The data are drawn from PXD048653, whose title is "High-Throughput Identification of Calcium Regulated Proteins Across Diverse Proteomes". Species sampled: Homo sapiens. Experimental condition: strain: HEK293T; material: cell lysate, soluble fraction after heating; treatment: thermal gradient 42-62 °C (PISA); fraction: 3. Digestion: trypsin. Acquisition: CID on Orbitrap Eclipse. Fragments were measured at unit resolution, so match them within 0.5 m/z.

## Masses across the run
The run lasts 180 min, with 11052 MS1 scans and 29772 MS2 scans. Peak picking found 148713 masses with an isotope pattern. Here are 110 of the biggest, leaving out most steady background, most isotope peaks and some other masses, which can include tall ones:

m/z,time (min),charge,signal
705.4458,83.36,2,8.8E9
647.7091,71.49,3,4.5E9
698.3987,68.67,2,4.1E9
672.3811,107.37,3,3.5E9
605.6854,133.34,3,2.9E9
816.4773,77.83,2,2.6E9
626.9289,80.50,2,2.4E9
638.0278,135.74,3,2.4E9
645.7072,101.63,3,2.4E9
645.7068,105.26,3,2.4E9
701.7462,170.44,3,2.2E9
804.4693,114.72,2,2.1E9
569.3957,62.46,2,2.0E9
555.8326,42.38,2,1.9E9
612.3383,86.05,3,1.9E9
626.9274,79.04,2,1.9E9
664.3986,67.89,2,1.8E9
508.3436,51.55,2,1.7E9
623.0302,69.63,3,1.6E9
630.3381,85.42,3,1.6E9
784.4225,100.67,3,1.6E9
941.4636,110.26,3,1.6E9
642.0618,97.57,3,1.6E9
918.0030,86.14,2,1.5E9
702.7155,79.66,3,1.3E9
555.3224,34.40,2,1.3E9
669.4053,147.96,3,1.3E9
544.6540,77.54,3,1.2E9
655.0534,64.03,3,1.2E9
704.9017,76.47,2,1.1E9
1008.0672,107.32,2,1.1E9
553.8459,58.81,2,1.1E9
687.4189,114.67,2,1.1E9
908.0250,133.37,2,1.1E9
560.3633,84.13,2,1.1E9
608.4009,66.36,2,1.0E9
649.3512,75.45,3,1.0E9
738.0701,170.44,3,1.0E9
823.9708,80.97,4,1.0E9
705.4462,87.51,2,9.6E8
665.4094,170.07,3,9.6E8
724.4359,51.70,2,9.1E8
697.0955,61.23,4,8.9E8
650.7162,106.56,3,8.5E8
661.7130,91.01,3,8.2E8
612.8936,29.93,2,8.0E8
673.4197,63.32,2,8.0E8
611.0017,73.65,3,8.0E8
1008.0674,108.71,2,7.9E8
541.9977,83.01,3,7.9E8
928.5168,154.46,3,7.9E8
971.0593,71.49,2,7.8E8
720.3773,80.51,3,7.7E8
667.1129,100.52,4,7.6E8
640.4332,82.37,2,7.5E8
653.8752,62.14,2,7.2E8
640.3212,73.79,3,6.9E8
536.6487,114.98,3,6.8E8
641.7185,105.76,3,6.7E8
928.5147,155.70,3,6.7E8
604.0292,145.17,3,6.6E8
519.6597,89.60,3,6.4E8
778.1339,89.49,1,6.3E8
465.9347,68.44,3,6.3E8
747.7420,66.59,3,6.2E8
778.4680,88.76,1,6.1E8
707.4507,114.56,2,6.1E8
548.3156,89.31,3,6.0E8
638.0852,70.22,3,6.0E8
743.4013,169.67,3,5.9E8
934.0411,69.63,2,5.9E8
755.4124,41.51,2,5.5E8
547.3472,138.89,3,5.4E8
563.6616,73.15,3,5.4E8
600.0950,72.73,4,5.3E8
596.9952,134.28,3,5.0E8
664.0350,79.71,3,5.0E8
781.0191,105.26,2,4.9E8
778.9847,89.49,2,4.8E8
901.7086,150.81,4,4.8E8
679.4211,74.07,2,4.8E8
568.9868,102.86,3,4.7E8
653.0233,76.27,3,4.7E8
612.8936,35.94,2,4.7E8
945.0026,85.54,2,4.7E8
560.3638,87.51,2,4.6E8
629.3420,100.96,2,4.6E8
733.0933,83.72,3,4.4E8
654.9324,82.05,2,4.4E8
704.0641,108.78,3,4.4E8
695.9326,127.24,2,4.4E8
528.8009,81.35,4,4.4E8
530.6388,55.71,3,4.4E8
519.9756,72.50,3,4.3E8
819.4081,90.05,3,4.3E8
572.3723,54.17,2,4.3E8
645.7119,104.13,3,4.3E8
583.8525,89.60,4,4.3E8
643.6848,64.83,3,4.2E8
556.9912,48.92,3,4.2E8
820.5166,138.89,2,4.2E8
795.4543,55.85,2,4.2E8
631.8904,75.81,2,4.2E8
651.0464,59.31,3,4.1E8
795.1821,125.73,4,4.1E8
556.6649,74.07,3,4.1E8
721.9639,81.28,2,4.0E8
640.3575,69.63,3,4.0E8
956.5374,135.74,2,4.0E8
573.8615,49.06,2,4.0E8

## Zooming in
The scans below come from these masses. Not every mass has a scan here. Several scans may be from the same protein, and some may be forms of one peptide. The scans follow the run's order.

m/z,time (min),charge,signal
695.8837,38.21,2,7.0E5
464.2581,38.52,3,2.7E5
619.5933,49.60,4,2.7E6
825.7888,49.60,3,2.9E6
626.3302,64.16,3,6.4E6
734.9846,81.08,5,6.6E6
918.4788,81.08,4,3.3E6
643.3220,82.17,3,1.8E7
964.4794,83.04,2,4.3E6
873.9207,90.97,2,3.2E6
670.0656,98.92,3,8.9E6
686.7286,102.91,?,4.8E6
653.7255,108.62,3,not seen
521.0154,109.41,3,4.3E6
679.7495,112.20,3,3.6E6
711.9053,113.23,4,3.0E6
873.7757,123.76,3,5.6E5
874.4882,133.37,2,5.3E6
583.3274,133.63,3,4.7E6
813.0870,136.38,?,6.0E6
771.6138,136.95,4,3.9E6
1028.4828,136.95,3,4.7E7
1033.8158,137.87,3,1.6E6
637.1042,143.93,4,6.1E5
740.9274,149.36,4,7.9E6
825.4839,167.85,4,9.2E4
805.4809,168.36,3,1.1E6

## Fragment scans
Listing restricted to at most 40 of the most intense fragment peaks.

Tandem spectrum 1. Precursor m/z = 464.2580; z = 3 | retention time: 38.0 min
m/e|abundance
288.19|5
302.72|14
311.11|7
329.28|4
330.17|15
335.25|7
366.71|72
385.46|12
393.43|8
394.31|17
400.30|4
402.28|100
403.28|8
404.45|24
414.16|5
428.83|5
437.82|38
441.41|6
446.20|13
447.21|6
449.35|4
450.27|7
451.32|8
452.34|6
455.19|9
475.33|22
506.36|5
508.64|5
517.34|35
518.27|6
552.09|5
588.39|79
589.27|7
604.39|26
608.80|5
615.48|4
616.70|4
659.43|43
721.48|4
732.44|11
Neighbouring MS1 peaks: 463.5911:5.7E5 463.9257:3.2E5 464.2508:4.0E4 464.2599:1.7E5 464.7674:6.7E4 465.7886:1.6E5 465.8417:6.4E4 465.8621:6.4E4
Peptide: [+304.2071]-VAEQAANDLR, confident
Source protein: Myosin-14 (MYH14, Q7Z406)
Fragment ions:
* 402.28 = b5++
* 588.39 = y5
* 659.43 = y6
* 437.82 = b6++
* 517.34 = y4
* 604.39 = b3
* 404.45 = b1
* 475.33 = b2
* 394.31 = y7++
* 330.17 = y6++
* 302.72 = b3++
* 732.44 = b4
* 393.43 = b5-H2O++
* 403.28 = y3
* 589.27 = y5 13C
* 518.27 = y4 13C
* 428.83 = b6-H2O++
* 288.19 = y2

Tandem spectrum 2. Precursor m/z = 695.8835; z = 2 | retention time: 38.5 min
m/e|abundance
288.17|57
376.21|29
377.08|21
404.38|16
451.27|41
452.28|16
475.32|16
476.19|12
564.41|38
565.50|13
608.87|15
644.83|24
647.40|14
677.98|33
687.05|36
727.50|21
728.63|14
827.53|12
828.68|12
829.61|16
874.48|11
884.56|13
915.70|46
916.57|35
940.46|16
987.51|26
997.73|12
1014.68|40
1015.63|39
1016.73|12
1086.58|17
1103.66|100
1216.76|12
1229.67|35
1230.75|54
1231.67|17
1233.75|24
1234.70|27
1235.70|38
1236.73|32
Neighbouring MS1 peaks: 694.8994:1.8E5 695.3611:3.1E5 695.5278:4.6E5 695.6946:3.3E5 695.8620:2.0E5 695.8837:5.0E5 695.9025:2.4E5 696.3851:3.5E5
Same neutral mass as scan 1, at another charge and at about the same time. Recurring here: that scan's b1, b2 and y2.
Peptide: [+304.2071]-VAEQAANDLR, confident
Source protein: Myosin-14 (MYH14, Q7Z406)
Fragment ions:
* 1103.66 = b8
* 288.17 = y2
* 687.05 = precursor-H2O++
* 376.21 = a1
* 987.51 = y9
* 1086.58 = b8-NH3
* 475.32 = b2
* 404.38 = b1
* 1216.76 = b9
* 874.48 = b6

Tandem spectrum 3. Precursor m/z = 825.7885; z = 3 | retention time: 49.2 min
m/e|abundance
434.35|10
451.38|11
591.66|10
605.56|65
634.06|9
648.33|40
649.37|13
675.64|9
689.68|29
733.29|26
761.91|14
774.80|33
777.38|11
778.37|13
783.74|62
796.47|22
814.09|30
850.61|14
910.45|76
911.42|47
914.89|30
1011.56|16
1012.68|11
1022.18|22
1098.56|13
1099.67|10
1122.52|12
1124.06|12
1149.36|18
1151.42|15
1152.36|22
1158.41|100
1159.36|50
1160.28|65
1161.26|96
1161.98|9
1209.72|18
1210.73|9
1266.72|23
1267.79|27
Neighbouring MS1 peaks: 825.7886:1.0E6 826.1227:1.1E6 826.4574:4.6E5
Peptide: [+304.2071]-EVDEK[+304.2071]PASTPW[+31.9898]GSK[+304.2071], fairly confident
Source protein: Actin-related protein 2/3 complex subunit 1A (ARPC1A, Q92747)
Fragment ions:
* 910.45 = y5
* 605.56 = b5++
* 783.74 = b9++
* 911.42 = y5 13C
* 648.33 = b3
* 914.89 = y11++
* 689.68 = b7++
* 733.29 = b8++
* 1266.72 = y9
* 796.47 = y4-NH3
* 1209.72 = b5
* 1011.56 = y6
* 1098.56 = y7
* 649.37 = b3 13C
* 451.38 = y1
* 777.38 = b4
* 1012.68 = y6 13C
* 434.35 = b1 or y1-NH3
* 1099.67 = y7 13C
* 1210.73 = b5 13C
* 634.06 = y9++

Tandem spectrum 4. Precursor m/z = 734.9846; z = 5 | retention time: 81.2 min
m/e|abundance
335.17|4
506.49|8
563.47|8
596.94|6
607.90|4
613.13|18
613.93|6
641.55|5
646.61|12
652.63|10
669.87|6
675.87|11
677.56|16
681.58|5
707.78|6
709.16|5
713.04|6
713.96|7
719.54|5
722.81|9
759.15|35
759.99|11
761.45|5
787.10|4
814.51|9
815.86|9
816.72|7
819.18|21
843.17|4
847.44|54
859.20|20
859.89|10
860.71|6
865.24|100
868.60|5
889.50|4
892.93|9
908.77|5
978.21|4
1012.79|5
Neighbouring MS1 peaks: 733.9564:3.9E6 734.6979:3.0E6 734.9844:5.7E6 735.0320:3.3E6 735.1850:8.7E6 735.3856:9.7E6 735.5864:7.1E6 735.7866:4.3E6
Peptide: [+304.2071]-NTALETLHQNSITQVSIYEVDK[+304.2071]QDC[+57.0215]R, fairly confident
Source protein: Actin-related protein 2/3 complex subunit 1A (ARPC1A, Q92747)
Fragment ions:
* 759.15 = y9++
* 859.20 = y11++
* 613.13 = y7++
* 677.56 = y8++
* 978.21 = b15++
* 335.17 = y2

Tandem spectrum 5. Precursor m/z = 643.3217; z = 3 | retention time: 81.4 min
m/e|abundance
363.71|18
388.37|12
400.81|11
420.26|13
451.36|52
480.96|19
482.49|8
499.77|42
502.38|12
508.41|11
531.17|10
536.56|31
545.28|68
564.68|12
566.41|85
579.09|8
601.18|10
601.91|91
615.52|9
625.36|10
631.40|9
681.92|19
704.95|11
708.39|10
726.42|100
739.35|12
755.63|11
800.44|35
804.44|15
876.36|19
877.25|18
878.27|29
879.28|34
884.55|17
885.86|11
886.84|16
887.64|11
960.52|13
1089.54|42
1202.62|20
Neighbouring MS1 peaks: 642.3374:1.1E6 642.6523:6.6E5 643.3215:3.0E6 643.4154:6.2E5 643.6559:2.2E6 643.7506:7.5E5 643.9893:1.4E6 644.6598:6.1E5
Peptide: [+304.2071]-ANFYC[+57.0215]ELC[+57.0215]DK[+304.2071], confident
Source protein: G patch domain-containing protein 8 (GPATCH8, Q9UKJ3) (or a close relative)
Fragment ions:
* 726.42 = y3
* 601.91 = b7++
* 566.41 = y2
* 545.28 = b6++
* 451.36 = y1
* 1089.54 = b6
* 800.44 = b4
* 536.56 = b6-H2O++
* 1202.62 = b7
* 480.96 = b5++
* 681.92 = b8++
* 363.71 = y3++
* 960.52 = b5
* 420.26 = y4++
* 739.35 = b9++
* 564.68 = y6++
* 708.39 = y3-H2O

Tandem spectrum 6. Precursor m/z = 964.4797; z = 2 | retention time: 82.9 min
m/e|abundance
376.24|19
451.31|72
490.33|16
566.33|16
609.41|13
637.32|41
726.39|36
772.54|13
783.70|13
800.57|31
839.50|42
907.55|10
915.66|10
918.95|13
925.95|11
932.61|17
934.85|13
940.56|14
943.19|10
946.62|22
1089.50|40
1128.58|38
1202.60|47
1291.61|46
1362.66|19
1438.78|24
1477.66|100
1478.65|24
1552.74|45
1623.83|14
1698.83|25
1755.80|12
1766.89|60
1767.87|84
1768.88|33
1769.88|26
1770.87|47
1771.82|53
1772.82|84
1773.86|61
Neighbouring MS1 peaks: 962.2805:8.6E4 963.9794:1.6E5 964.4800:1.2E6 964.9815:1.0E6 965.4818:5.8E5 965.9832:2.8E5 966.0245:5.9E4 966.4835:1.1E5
The same neutral mass as scan 5, at another charge, but 2 min later. Recurring here: scan 5's b4, b6, b7, y1, y2 and y3.
Peptide: [+304.2071]-ANFYC[+57.0215]ELC[+57.0215]DK[+304.2071], confident
Source protein: G patch domain-containing protein 8 (GPATCH8, Q9UKJ3) (or a close relative)
Fragment ions:
* 1477.66 = b9
* 451.31 = y1
* 1202.60 = b7
* 1291.61 = y7
* 1552.74 = y9
* 839.50 = y4
* 637.32 = b3
* 1089.50 = b6
* 1128.58 = y6
* 726.39 = y3
* 800.57 = b4
* 1478.65 = b9 13C
* 1438.78 = y8
* 376.24 = b1
* 1362.66 = b8
* 566.33 = y2
* 490.33 = b2
* 609.41 = a3
* 772.54 = a4

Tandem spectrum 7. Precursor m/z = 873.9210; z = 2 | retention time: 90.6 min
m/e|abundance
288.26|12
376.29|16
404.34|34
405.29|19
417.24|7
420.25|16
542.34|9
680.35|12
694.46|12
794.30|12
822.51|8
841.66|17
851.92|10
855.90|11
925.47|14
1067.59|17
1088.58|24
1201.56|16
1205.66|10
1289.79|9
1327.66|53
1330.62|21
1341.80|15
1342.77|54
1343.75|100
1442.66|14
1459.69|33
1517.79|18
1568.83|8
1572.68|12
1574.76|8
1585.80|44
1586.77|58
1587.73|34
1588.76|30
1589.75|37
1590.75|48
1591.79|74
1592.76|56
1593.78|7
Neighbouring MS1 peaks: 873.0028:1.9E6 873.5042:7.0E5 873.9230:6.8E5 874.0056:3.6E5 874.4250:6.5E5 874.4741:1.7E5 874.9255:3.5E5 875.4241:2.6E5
Peptide: [+304.2071]-DMENMYIEELR, confident
Source protein: Calcium-dependent secretion activator 2 (CADPS2, Q86UW7)
Fragment ions:
* 1327.66 = y10
* 1459.69 = b9
* 1088.58 = b6
* 1330.62 = b8
* 1067.59 = y8
* 420.25 = b1
* 1201.56 = b7
* 925.47 = b5
* 1442.66 = b9-NH3
* 1572.68 = b10
* 794.30 = b4
* 288.26 = y2
* 680.35 = b3
* 822.51 = y6
* 417.24 = y3

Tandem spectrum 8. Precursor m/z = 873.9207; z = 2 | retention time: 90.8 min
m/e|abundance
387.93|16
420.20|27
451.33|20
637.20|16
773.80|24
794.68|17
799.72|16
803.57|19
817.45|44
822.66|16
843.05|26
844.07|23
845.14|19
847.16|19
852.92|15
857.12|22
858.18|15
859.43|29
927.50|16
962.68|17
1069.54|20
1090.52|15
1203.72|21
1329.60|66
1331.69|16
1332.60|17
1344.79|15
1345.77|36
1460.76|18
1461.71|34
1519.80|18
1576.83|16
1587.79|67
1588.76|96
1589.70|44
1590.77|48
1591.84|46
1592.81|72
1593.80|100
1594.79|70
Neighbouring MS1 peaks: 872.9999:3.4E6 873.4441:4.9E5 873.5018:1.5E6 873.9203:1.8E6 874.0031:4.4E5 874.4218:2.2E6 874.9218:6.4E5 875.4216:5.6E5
Peptide: [+304.2071]-DMENMYIEELR, fairly confident
Source protein: Calcium-dependent secretion activator 2 (CADPS2, Q86UW7)
Fragment ions:
* 420.20 = b1
* 822.66 = y6

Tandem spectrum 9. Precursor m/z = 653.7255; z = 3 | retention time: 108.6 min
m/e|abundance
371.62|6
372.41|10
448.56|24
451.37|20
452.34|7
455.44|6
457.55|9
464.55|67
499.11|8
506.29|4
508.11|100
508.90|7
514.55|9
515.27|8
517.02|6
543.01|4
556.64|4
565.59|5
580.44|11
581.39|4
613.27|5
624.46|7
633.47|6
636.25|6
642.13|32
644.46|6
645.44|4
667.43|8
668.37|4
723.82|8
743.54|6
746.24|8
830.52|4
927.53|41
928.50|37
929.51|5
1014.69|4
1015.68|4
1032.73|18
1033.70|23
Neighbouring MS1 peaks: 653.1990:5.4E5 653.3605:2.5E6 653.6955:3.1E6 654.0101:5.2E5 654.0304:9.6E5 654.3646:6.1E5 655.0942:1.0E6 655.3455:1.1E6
Peptide: [+304.2071]-LLIVSTTPYSEK[+304.2071], confident
Source protein: RuvB-like 2 (RUVBL2, Q9Y230)
Fragment ions:
* 508.11 = b7-H2O++
* 464.55 = y5++
* 927.53 = y5
* 451.37 = y1
* 1032.73 = b7
* 580.44 = y2
* 372.41 = b4++
* 457.55 = b6-H2O++
* 667.43 = y3
* 452.34 = y1 13C
* 517.02 = b7++
* 743.54 = b4
* 644.46 = b3
* 668.37 = y3 13C
* 581.39 = y2 13C
* 1014.69 = b7-H2O

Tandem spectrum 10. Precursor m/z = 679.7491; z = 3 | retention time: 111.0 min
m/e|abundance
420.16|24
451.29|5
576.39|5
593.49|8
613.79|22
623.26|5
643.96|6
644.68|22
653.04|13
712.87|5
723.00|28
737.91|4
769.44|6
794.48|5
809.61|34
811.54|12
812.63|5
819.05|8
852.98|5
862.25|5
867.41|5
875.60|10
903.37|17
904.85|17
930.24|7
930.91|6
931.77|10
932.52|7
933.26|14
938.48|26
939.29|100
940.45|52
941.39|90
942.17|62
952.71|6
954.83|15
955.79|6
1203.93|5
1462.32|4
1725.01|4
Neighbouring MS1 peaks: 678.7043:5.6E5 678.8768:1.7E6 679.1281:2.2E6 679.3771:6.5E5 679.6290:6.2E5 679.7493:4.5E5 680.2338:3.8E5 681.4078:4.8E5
Peptide: [+304.2071]-DGVW[+31.9898]K[+304.2071]PTLVILR, fairly confident
Source protein: Actin-related protein 2/3 complex subunit 1A (ARPC1A, Q92747)
Fragment ions:
* 809.61 = y11++
* 420.16 = b1
* 811.54 = y7
* 931.77 = b11++
* 875.60 = b10++
* 819.05 = b9++
* 769.44 = b8++
* 794.48 = b4
* 712.87 = b7++
* 576.39 = b3
* 812.63 = y7 13C

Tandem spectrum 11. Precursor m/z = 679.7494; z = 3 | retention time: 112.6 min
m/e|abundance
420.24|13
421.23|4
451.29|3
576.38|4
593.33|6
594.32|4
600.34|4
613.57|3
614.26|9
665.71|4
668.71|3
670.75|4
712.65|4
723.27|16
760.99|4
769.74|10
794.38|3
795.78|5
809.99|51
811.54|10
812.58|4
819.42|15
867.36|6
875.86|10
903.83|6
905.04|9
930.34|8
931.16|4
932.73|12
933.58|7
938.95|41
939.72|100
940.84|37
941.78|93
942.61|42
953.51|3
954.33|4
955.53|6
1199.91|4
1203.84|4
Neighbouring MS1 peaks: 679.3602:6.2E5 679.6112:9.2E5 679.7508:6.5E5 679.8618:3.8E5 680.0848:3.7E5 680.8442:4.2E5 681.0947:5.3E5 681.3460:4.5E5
Same precursor as scan 10, but 2 min later. Shared peaks include that scan's b1, b3, b4, b8++, b9++, b10++ and y7.
Peptide: [+304.2071]-DGVW[+31.9898]K[+304.2071]PTLVILR, fairly confident
Source protein: Actin-related protein 2/3 complex subunit 1A (ARPC1A, Q92747)
Fragment ions:
* 809.99 = y11++ or b9-H2O++
* 723.27 = y9-NH3++
* 819.42 = b9++
* 420.24 = b1
* 875.86 = b10++
* 811.54 = y7
* 769.74 = b8++
* 614.26 = b5++ or y8-NH3++
* 812.58 = y7 13C
* 576.38 = b3
* 421.23 = b1 13C
* 794.38 = b4

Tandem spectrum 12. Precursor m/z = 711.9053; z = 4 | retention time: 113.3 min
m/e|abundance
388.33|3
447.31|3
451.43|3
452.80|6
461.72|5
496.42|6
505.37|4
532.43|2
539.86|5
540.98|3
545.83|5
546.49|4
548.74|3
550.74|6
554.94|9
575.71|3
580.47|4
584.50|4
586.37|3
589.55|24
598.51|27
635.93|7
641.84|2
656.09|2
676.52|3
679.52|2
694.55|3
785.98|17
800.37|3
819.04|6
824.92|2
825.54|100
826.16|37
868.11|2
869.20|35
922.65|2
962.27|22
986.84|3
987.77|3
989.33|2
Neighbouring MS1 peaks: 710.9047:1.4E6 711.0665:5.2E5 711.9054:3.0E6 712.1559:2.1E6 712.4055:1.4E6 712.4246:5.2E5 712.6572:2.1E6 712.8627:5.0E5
Peptide: AATFVK[+304.2071]WSPLENK[+304.2071]FAVGSGAR, confident
Source protein: Actin-related protein 2/3 complex subunit 1A (ARPC1A, Q92747)
Fragment ions:
* 869.20 = y14++
* 598.51 = b8++
* 589.55 = b8-H2O++
* 962.27 = y15++
* 785.98 = y16+++
* 554.94 = b7++
* 546.49 = y6
* 447.31 = y5
* 922.65 = b6
* 656.09 = y10++

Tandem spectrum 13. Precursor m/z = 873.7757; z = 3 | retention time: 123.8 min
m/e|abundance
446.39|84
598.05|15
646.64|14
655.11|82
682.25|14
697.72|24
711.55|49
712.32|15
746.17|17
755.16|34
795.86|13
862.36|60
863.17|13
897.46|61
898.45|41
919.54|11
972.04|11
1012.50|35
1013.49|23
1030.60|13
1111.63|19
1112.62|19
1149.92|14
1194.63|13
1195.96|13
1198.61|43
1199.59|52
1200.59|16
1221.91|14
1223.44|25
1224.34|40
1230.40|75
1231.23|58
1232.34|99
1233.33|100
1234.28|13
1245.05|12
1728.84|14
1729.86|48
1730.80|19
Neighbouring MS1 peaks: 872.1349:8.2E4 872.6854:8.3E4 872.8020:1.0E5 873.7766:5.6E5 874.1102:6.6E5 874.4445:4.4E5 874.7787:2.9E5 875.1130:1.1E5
Peptide: [+304.2071]-SVREDGVFNISVDNTC[+57.0215]SLFR, confident
Source protein: GMP synthase [glutamine-hydrolyzing] (GMPS, P49915)
Fragment ions:
* 446.39 = b5++
* 655.11 = b9++
* 897.46 = y7
* 862.36 = b13++
* 711.55 = b10++
* 1198.61 = y10
* 898.45 = y7 13C
* 1012.50 = y8
* 755.16 = b11++
* 1223.44 = b19++
* 1013.49 = y8 13C
* 1111.63 = y9
* 746.17 = b11-H2O++
* 598.05 = b8++
* 1149.92 = b18++
* 1728.84 = y15
* 682.25 = y5
* 795.86 = b12-H2O++ or b12-NH3++
* 1194.63 = b8
* 1030.60 = b7-NH3

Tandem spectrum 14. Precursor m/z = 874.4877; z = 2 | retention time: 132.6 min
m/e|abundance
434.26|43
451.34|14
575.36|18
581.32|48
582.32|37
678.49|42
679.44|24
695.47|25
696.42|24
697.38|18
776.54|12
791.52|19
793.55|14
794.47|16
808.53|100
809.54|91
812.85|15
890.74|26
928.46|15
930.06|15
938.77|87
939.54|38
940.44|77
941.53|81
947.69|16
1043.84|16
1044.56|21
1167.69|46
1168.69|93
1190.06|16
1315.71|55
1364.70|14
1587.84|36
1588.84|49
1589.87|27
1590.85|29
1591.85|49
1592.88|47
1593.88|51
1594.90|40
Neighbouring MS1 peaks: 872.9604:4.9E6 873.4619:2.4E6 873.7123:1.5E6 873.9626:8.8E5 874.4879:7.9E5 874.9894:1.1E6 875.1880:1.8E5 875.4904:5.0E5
Peptide: [+304.2071]-EFPFDVQPVPLR, fairly confident
Source protein: Axin interactor, dorsalization-associated protein (AIDA, Q96BJ3)
Fragment ions:
* 808.53 = y7
* 940.44 = b5
* 581.32 = b2 or y5
* 1167.69 = y10
* 434.26 = b1
* 678.49 = b3
* 679.44 = b3 13C
* 791.52 = y7-NH3
* 575.36 = y10-H2O++

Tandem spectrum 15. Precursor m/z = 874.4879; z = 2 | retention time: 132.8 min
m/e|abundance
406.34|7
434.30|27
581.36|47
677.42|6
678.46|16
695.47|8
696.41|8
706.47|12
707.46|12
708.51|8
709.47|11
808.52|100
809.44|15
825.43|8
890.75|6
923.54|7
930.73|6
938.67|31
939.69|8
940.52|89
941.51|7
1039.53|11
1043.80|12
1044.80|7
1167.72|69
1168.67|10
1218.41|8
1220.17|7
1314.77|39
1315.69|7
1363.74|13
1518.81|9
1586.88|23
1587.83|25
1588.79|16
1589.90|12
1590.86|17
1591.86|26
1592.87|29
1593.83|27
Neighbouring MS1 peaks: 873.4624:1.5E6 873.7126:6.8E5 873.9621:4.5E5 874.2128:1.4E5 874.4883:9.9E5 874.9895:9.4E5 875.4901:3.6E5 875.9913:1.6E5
Same precursor as scan 14 and at about the same time. Recurring here: that scan's b1, b3, b5, y7 and y10.
Peptide: [+304.2071]-EFPFDVQPVPLR, confident
Source protein: Axin interactor, dorsalization-associated protein (AIDA, Q96BJ3)
Fragment ions:
* 808.52 = y7
* 940.52 = b5
* 1167.72 = y10
* 581.36 = b2 or y5
* 1314.77 = y11
* 434.30 = b1
* 678.46 = b3
* 809.44 = y7 13C
* 1363.74 = b9
* 1039.53 = b6
* 709.47 = y6
* 1168.67 = y10 13C
* 825.43 = b4
* 1315.69 = y11 13C
* 406.34 = a1
* 941.51 = b5 13C
* 923.54 = y8

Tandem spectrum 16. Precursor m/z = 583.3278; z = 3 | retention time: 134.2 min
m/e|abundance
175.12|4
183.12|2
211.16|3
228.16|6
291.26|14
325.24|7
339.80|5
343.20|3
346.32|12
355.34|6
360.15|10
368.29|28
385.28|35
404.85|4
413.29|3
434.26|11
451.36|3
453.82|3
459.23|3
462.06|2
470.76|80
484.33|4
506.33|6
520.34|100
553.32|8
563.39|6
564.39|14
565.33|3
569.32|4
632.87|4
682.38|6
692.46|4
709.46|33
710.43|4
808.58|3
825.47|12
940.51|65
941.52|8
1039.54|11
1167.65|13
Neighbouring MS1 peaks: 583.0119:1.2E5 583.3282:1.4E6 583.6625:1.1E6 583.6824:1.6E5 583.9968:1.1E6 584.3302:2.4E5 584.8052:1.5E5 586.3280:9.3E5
The same neutral mass as scan 15, at another charge. Shared peaks include scan 15's b1, b4, b5, b6, y6 and y7.
Peptide: [+304.2071]-EFPFDVQPVPLR, confident
Source protein: Axin interactor, dorsalization-associated protein (AIDA, Q96BJ3)
Fragment ions:
* 520.34 = b6++
* 470.76 = b5++
* 940.51 = b5
* 385.28 = y3
* 709.46 = y6
* 368.29 = y3-NH3
* 291.26 = y5++ or b2++
* 564.39 = y5-NH3
* 1167.65 = y10 or b7
* 825.47 = b4
* 346.32 = y6-H2O++
* 434.26 = b1
* 1039.54 = b6
* 941.52 = b5 13C
* 553.32 = a2
* 355.34 = y6++
* 682.38 = b9++
* 484.33 = y4
* 175.12 = y1
* 632.87 = b8++
* 404.85 = y7++
* 692.46 = y6-NH3
* 710.43 = y6 13C
* 413.29 = b4++
* 565.33 = y5-NH3 13C
* 808.58 = y7

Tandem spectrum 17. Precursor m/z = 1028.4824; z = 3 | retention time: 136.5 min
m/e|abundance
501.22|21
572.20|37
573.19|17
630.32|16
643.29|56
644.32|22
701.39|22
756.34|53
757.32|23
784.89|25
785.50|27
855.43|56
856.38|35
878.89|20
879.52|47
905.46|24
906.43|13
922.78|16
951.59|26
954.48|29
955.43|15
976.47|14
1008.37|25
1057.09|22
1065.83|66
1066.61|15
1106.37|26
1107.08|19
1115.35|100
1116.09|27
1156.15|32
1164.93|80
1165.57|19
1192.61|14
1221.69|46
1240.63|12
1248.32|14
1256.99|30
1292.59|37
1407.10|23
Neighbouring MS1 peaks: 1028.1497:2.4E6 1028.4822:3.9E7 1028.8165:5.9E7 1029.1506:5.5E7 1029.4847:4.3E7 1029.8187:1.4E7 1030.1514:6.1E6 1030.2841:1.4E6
Peptide: [+42.0106]-DDDIAALVVDNGSGMC[+57.0215]K[+304.2071]AGFAGDDAPR, confident
Source protein: Actin, cytoplasmic 1 (ACTB, P60709)
Fragment ions:
* 1115.35 = y19++
* 1164.93 = y20++
* 1065.83 = y18++
* 855.43 = b8
* 643.29 = b6
* 756.34 = b7
* 572.20 = b5
* 1292.59 = y23++
* 856.38 = b8 13C
* 1256.99 = y22++
* 954.48 = b9
* 1008.37 = y17++
* 784.89 = y12++
* 905.46 = y9
* 757.32 = b7 13C
* 1407.10 = b25++
* 644.32 = b6 13C
* 701.39 = y7
* 501.22 = b4
* 878.89 = y14++
* 1165.57 = b11-H2O
* 922.78 = y15++
* 630.32 = y6
* 955.43 = b9 13C
* 976.47 = y10
* 906.43 = y9 13C
* 1240.63 = b12

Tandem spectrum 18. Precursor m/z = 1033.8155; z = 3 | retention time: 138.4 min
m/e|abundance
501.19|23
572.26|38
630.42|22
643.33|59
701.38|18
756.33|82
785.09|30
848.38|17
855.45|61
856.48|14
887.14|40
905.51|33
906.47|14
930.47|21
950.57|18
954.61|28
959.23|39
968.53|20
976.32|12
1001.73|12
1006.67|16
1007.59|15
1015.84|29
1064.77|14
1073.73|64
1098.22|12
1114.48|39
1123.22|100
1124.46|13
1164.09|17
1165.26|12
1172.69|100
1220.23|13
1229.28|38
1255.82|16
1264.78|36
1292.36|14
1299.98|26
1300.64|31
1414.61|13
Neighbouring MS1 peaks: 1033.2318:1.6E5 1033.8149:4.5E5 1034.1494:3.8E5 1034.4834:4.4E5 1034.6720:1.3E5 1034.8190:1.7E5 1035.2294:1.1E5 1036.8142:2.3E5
Relative to scan 17, the neutral mass is about 16.00 Da heavier. The peaks in common include scan 17's b6, b7, b8, b9, y6, y7, y9 and y12++. Shifted by that mass, divided by the ion's charge: scan 17's y14++ to 887.14, y15++ to 930.47, y18++ to 1073.73, y19++ to 1123.22, y20++ to 1172.69.
Peptide: [+42.0106]-DDDIAALVVDNGSGM[+15.9949]C[+57.0215]K[+304.2071]AGFAGDDAPR, confident
Source protein: Actin, cytoplasmic 1 (ACTB, P60709)
Fragment ions:
* 1123.22 = y19++
* 1172.69 = y20++
* 756.33 = b7
* 1073.73 = y18++
* 855.45 = b8
* 643.33 = b6
* 887.14 = y14++
* 959.23 = y16++
* 572.26 = b5
* 1229.28 = y21++
* 1264.78 = y22++
* 905.51 = y9
* 785.09 = y12++
* 1015.84 = y17++
* 954.61 = b9
* 501.19 = b4
* 630.42 = y6
* 930.47 = y15++
* 701.38 = y7
* 848.38 = y8
* 1255.82 = y22-H2O++ or b22-NH3++
* 1064.77 = y18-H2O++
* 856.48 = b8 13C
* 906.47 = y9 13C
* 1220.23 = y21-H2O++
* 1414.61 = b25++ or y25++
* 1098.22 = b18++

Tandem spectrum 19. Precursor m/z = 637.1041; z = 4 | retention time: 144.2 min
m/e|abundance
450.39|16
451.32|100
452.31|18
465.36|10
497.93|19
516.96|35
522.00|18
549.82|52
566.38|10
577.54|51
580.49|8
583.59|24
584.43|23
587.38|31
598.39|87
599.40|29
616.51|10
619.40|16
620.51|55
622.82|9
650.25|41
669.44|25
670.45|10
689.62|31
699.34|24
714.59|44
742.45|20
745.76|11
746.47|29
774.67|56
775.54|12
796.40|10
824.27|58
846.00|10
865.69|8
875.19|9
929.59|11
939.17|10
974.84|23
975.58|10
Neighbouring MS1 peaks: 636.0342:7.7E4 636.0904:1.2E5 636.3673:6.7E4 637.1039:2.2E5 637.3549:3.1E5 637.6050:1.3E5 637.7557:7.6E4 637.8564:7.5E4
Peptide: [+304.2071]-HVEMGPPDPILGVTEAFK[+304.2071], confident
Source protein: Aspartate aminotransferase, mitochondrial (GOT2, P00505)
Fragment ions:
* 451.32 = y1
* 598.39 = y2
* 824.27 = b13++
* 774.67 = b12++
* 689.62 = b10++
* 599.40 = y2 13C
* 669.44 = y3
* 974.84 = b16++
* 452.31 = y1 13C
* 450.39 = y5++
* 745.76 = b11++
* 796.40 = y12++
* 939.17 = b15++
* 865.69 = b14-H2O++

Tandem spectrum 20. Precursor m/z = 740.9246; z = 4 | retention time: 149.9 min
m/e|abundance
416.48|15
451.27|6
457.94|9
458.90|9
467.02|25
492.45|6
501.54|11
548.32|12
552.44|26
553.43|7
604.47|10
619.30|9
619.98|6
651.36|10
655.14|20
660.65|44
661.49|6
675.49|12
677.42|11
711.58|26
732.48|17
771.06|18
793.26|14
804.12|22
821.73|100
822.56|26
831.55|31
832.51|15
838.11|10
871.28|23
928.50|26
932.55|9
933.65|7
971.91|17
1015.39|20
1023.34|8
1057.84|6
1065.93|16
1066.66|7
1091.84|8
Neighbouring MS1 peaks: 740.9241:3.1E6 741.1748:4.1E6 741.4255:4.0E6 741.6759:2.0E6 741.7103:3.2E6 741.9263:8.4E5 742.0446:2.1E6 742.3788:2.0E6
Peptide: [+304.2071]-ISVAGVTSSNVGYLAHAIHQVTK[+304.2071], confident
Source protein: Aspartate aminotransferase, mitochondrial (GOT2, P00505)
Fragment ions:
* 821.73 = y12++
* 660.65 = b11++
* 831.55 = b6
* 552.44 = y2
* 928.50 = y14++
* 711.58 = y10++
* 871.28 = y13++
* 804.12 = b21+++
* 1015.39 = y16++
* 655.14 = y9++
* 971.91 = y15++
* 732.48 = b5
* 1065.93 = y17++
* 416.48 = b6++
* 832.51 = b6 13C
* 793.26 = y11++
* 675.49 = b4
* 548.32 = y12+++
* 651.36 = y3
* 604.47 = b3
* 619.30 = y14+++ or y8++
* 932.55 = b7
* 1023.34 = b18++
* 1091.84 = b19++
* 553.43 = y2 13C
* 933.65 = b7 13C
* 451.27 = y1

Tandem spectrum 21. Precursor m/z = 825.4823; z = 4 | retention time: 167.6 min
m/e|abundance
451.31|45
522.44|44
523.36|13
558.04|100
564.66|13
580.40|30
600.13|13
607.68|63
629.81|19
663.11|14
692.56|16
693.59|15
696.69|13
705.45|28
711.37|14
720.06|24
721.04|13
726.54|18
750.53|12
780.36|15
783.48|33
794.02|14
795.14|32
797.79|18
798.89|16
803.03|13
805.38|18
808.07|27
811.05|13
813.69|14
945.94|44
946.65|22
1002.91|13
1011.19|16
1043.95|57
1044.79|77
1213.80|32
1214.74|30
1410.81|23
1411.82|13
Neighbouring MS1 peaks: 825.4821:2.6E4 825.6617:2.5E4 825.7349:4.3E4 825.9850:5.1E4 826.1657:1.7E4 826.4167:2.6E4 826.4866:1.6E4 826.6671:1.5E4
Peptide: [+304.2071]-LLQQQQAVPVPPAPSSPPPLWAGLAK[+304.2071], fairly confident
Source protein: GRB10-interacting GYF protein 1 (GIGYF1, O75420)
Fragment ions:
* 558.04 = b7++
* 1044.79 = y7-H2O
* 607.68 = b8++
* 1043.95 = y18++
* 451.31 = y1
* 522.44 = y2
* 945.94 = y16++
* 1213.80 = b8
* 1214.74 = b8 13C
* 580.40 = y8++
* 705.45 = b10++
* 692.56 = y4
* 523.36 = y2 13C

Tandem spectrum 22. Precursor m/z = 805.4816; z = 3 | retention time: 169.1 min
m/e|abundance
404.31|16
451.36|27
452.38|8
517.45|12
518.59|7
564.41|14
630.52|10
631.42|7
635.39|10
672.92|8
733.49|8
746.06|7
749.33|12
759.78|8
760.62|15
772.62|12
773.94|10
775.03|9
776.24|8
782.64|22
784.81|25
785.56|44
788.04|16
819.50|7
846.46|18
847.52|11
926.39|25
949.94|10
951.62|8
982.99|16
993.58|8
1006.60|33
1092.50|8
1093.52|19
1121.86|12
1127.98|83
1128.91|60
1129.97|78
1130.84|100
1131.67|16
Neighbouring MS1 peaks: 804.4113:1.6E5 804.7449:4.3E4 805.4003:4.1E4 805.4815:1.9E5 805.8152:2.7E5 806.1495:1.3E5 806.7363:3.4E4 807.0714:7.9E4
Peptide: [+304.2071]-VLLSEFRPSGELFAIK[+304.2071], fairly confident
Source protein: Serine/threonine-protein kinase N1 (PKN1, Q16512)
Fragment ions:
* 451.36 = y1
* 926.39 = b14++
* 784.81 = y11++
* 782.64 = y4
* 846.46 = b5
* 982.99 = b15++
* 404.31 = b1
* 760.62 = b11++
* 564.41 = y2
* 517.45 = b2
* 847.52 = b5 13C
* 635.39 = y3
* 630.52 = b3
* 949.94 = y14++
* 452.38 = y1 13C
* 993.58 = b6

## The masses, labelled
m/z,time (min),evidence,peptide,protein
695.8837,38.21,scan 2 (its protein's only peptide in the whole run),[+304.2071]-VAEQAANDLR,MYH14 (rests on one peptide)
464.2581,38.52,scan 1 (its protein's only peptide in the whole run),[+304.2071]-VAEQAANDLR,MYH14 (rests on one peptide)
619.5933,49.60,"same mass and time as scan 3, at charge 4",[+304.2071]-EVDEK[+304.2071]PASTPW[+31.9898]GSK[+304.2071],ARPC1A
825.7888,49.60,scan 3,[+304.2071]-EVDEK[+304.2071]PASTPW[+31.9898]GSK[+304.2071],ARPC1A
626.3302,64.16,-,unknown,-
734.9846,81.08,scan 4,[+304.2071]-NTALETLHQNSITQVSIYEVDK[+304.2071]QDC[+57.0215]R,ARPC1A
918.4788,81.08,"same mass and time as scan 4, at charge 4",[+304.2071]-NTALETLHQNSITQVSIYEVDK[+304.2071]QDC[+57.0215]R,ARPC1A
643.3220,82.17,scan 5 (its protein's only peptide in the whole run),[+304.2071]-ANFYC[+57.0215]ELC[+57.0215]DK[+304.2071],GPATCH8 (or a close relative) (rests on one peptide)
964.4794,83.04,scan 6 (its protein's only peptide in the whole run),[+304.2071]-ANFYC[+57.0215]ELC[+57.0215]DK[+304.2071],GPATCH8 (or a close relative) (rests on one peptide)
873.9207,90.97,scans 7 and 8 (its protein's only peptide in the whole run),[+304.2071]-DMENMYIEELR,CADPS2 (rests on one peptide)
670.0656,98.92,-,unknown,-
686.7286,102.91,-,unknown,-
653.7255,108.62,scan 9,[+304.2071]-LLIVSTTPYSEK[+304.2071],RUVBL2
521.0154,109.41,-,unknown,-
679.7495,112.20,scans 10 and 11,[+304.2071]-DGVW[+31.9898]K[+304.2071]PTLVILR,ARPC1A
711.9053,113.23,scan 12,AATFVK[+304.2071]WSPLENK[+304.2071]FAVGSGAR,ARPC1A
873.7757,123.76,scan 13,[+304.2071]-SVREDGVFNISVDNTC[+57.0215]SLFR,GMPS
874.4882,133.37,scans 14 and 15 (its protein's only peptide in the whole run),[+304.2071]-EFPFDVQPVPLR,AIDA (rests on one peptide)
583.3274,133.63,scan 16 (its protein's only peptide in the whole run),[+304.2071]-EFPFDVQPVPLR,AIDA (rests on one peptide)
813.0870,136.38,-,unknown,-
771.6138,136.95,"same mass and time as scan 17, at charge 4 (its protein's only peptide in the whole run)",[+42.0106]-DDDIAALVVDNGSGMC[+57.0215]K[+304.2071]AGFAGDDAPR,ACTB (rests on one peptide)
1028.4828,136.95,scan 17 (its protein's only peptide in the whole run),[+42.0106]-DDDIAALVVDNGSGMC[+57.0215]K[+304.2071]AGFAGDDAPR,ACTB (rests on one peptide)
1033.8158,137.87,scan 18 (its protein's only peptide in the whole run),[+42.0106]-DDDIAALVVDNGSGM[+15.9949]C[+57.0215]K[+304.2071]AGFAGDDAPR,ACTB (rests on one peptide)
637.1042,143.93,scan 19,[+304.2071]-HVEMGPPDPILGVTEAFK[+304.2071],GOT2
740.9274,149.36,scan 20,[+304.2071]-ISVAGVTSSNVGYLAHAIHQVTK[+304.2071],GOT2
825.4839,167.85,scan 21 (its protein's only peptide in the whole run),[+304.2071]-LLQQQQAVPVPPAPSSPPPLWAGLAK[+304.2071],GIGYF1 (rests on one peptide)
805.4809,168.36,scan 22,[+304.2071]-VLLSEFRPSGELFAIK[+304.2071],PKN1

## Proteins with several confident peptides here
- Scans 3, 4, 10, 11 and 12: 4 peptides of Actin-related protein 2/3 complex subunit 1A (ARPC1A, Q92747). These scans cover residues 83-94, 98-118, 175-188 and 316-341 of its 370 residues.
- Scans 19 and 20: 2 peptides of Aspartate aminotransferase, mitochondrial (GOT2, P00505). These scans cover residues 35-52 and 408-430 of its 430 residues.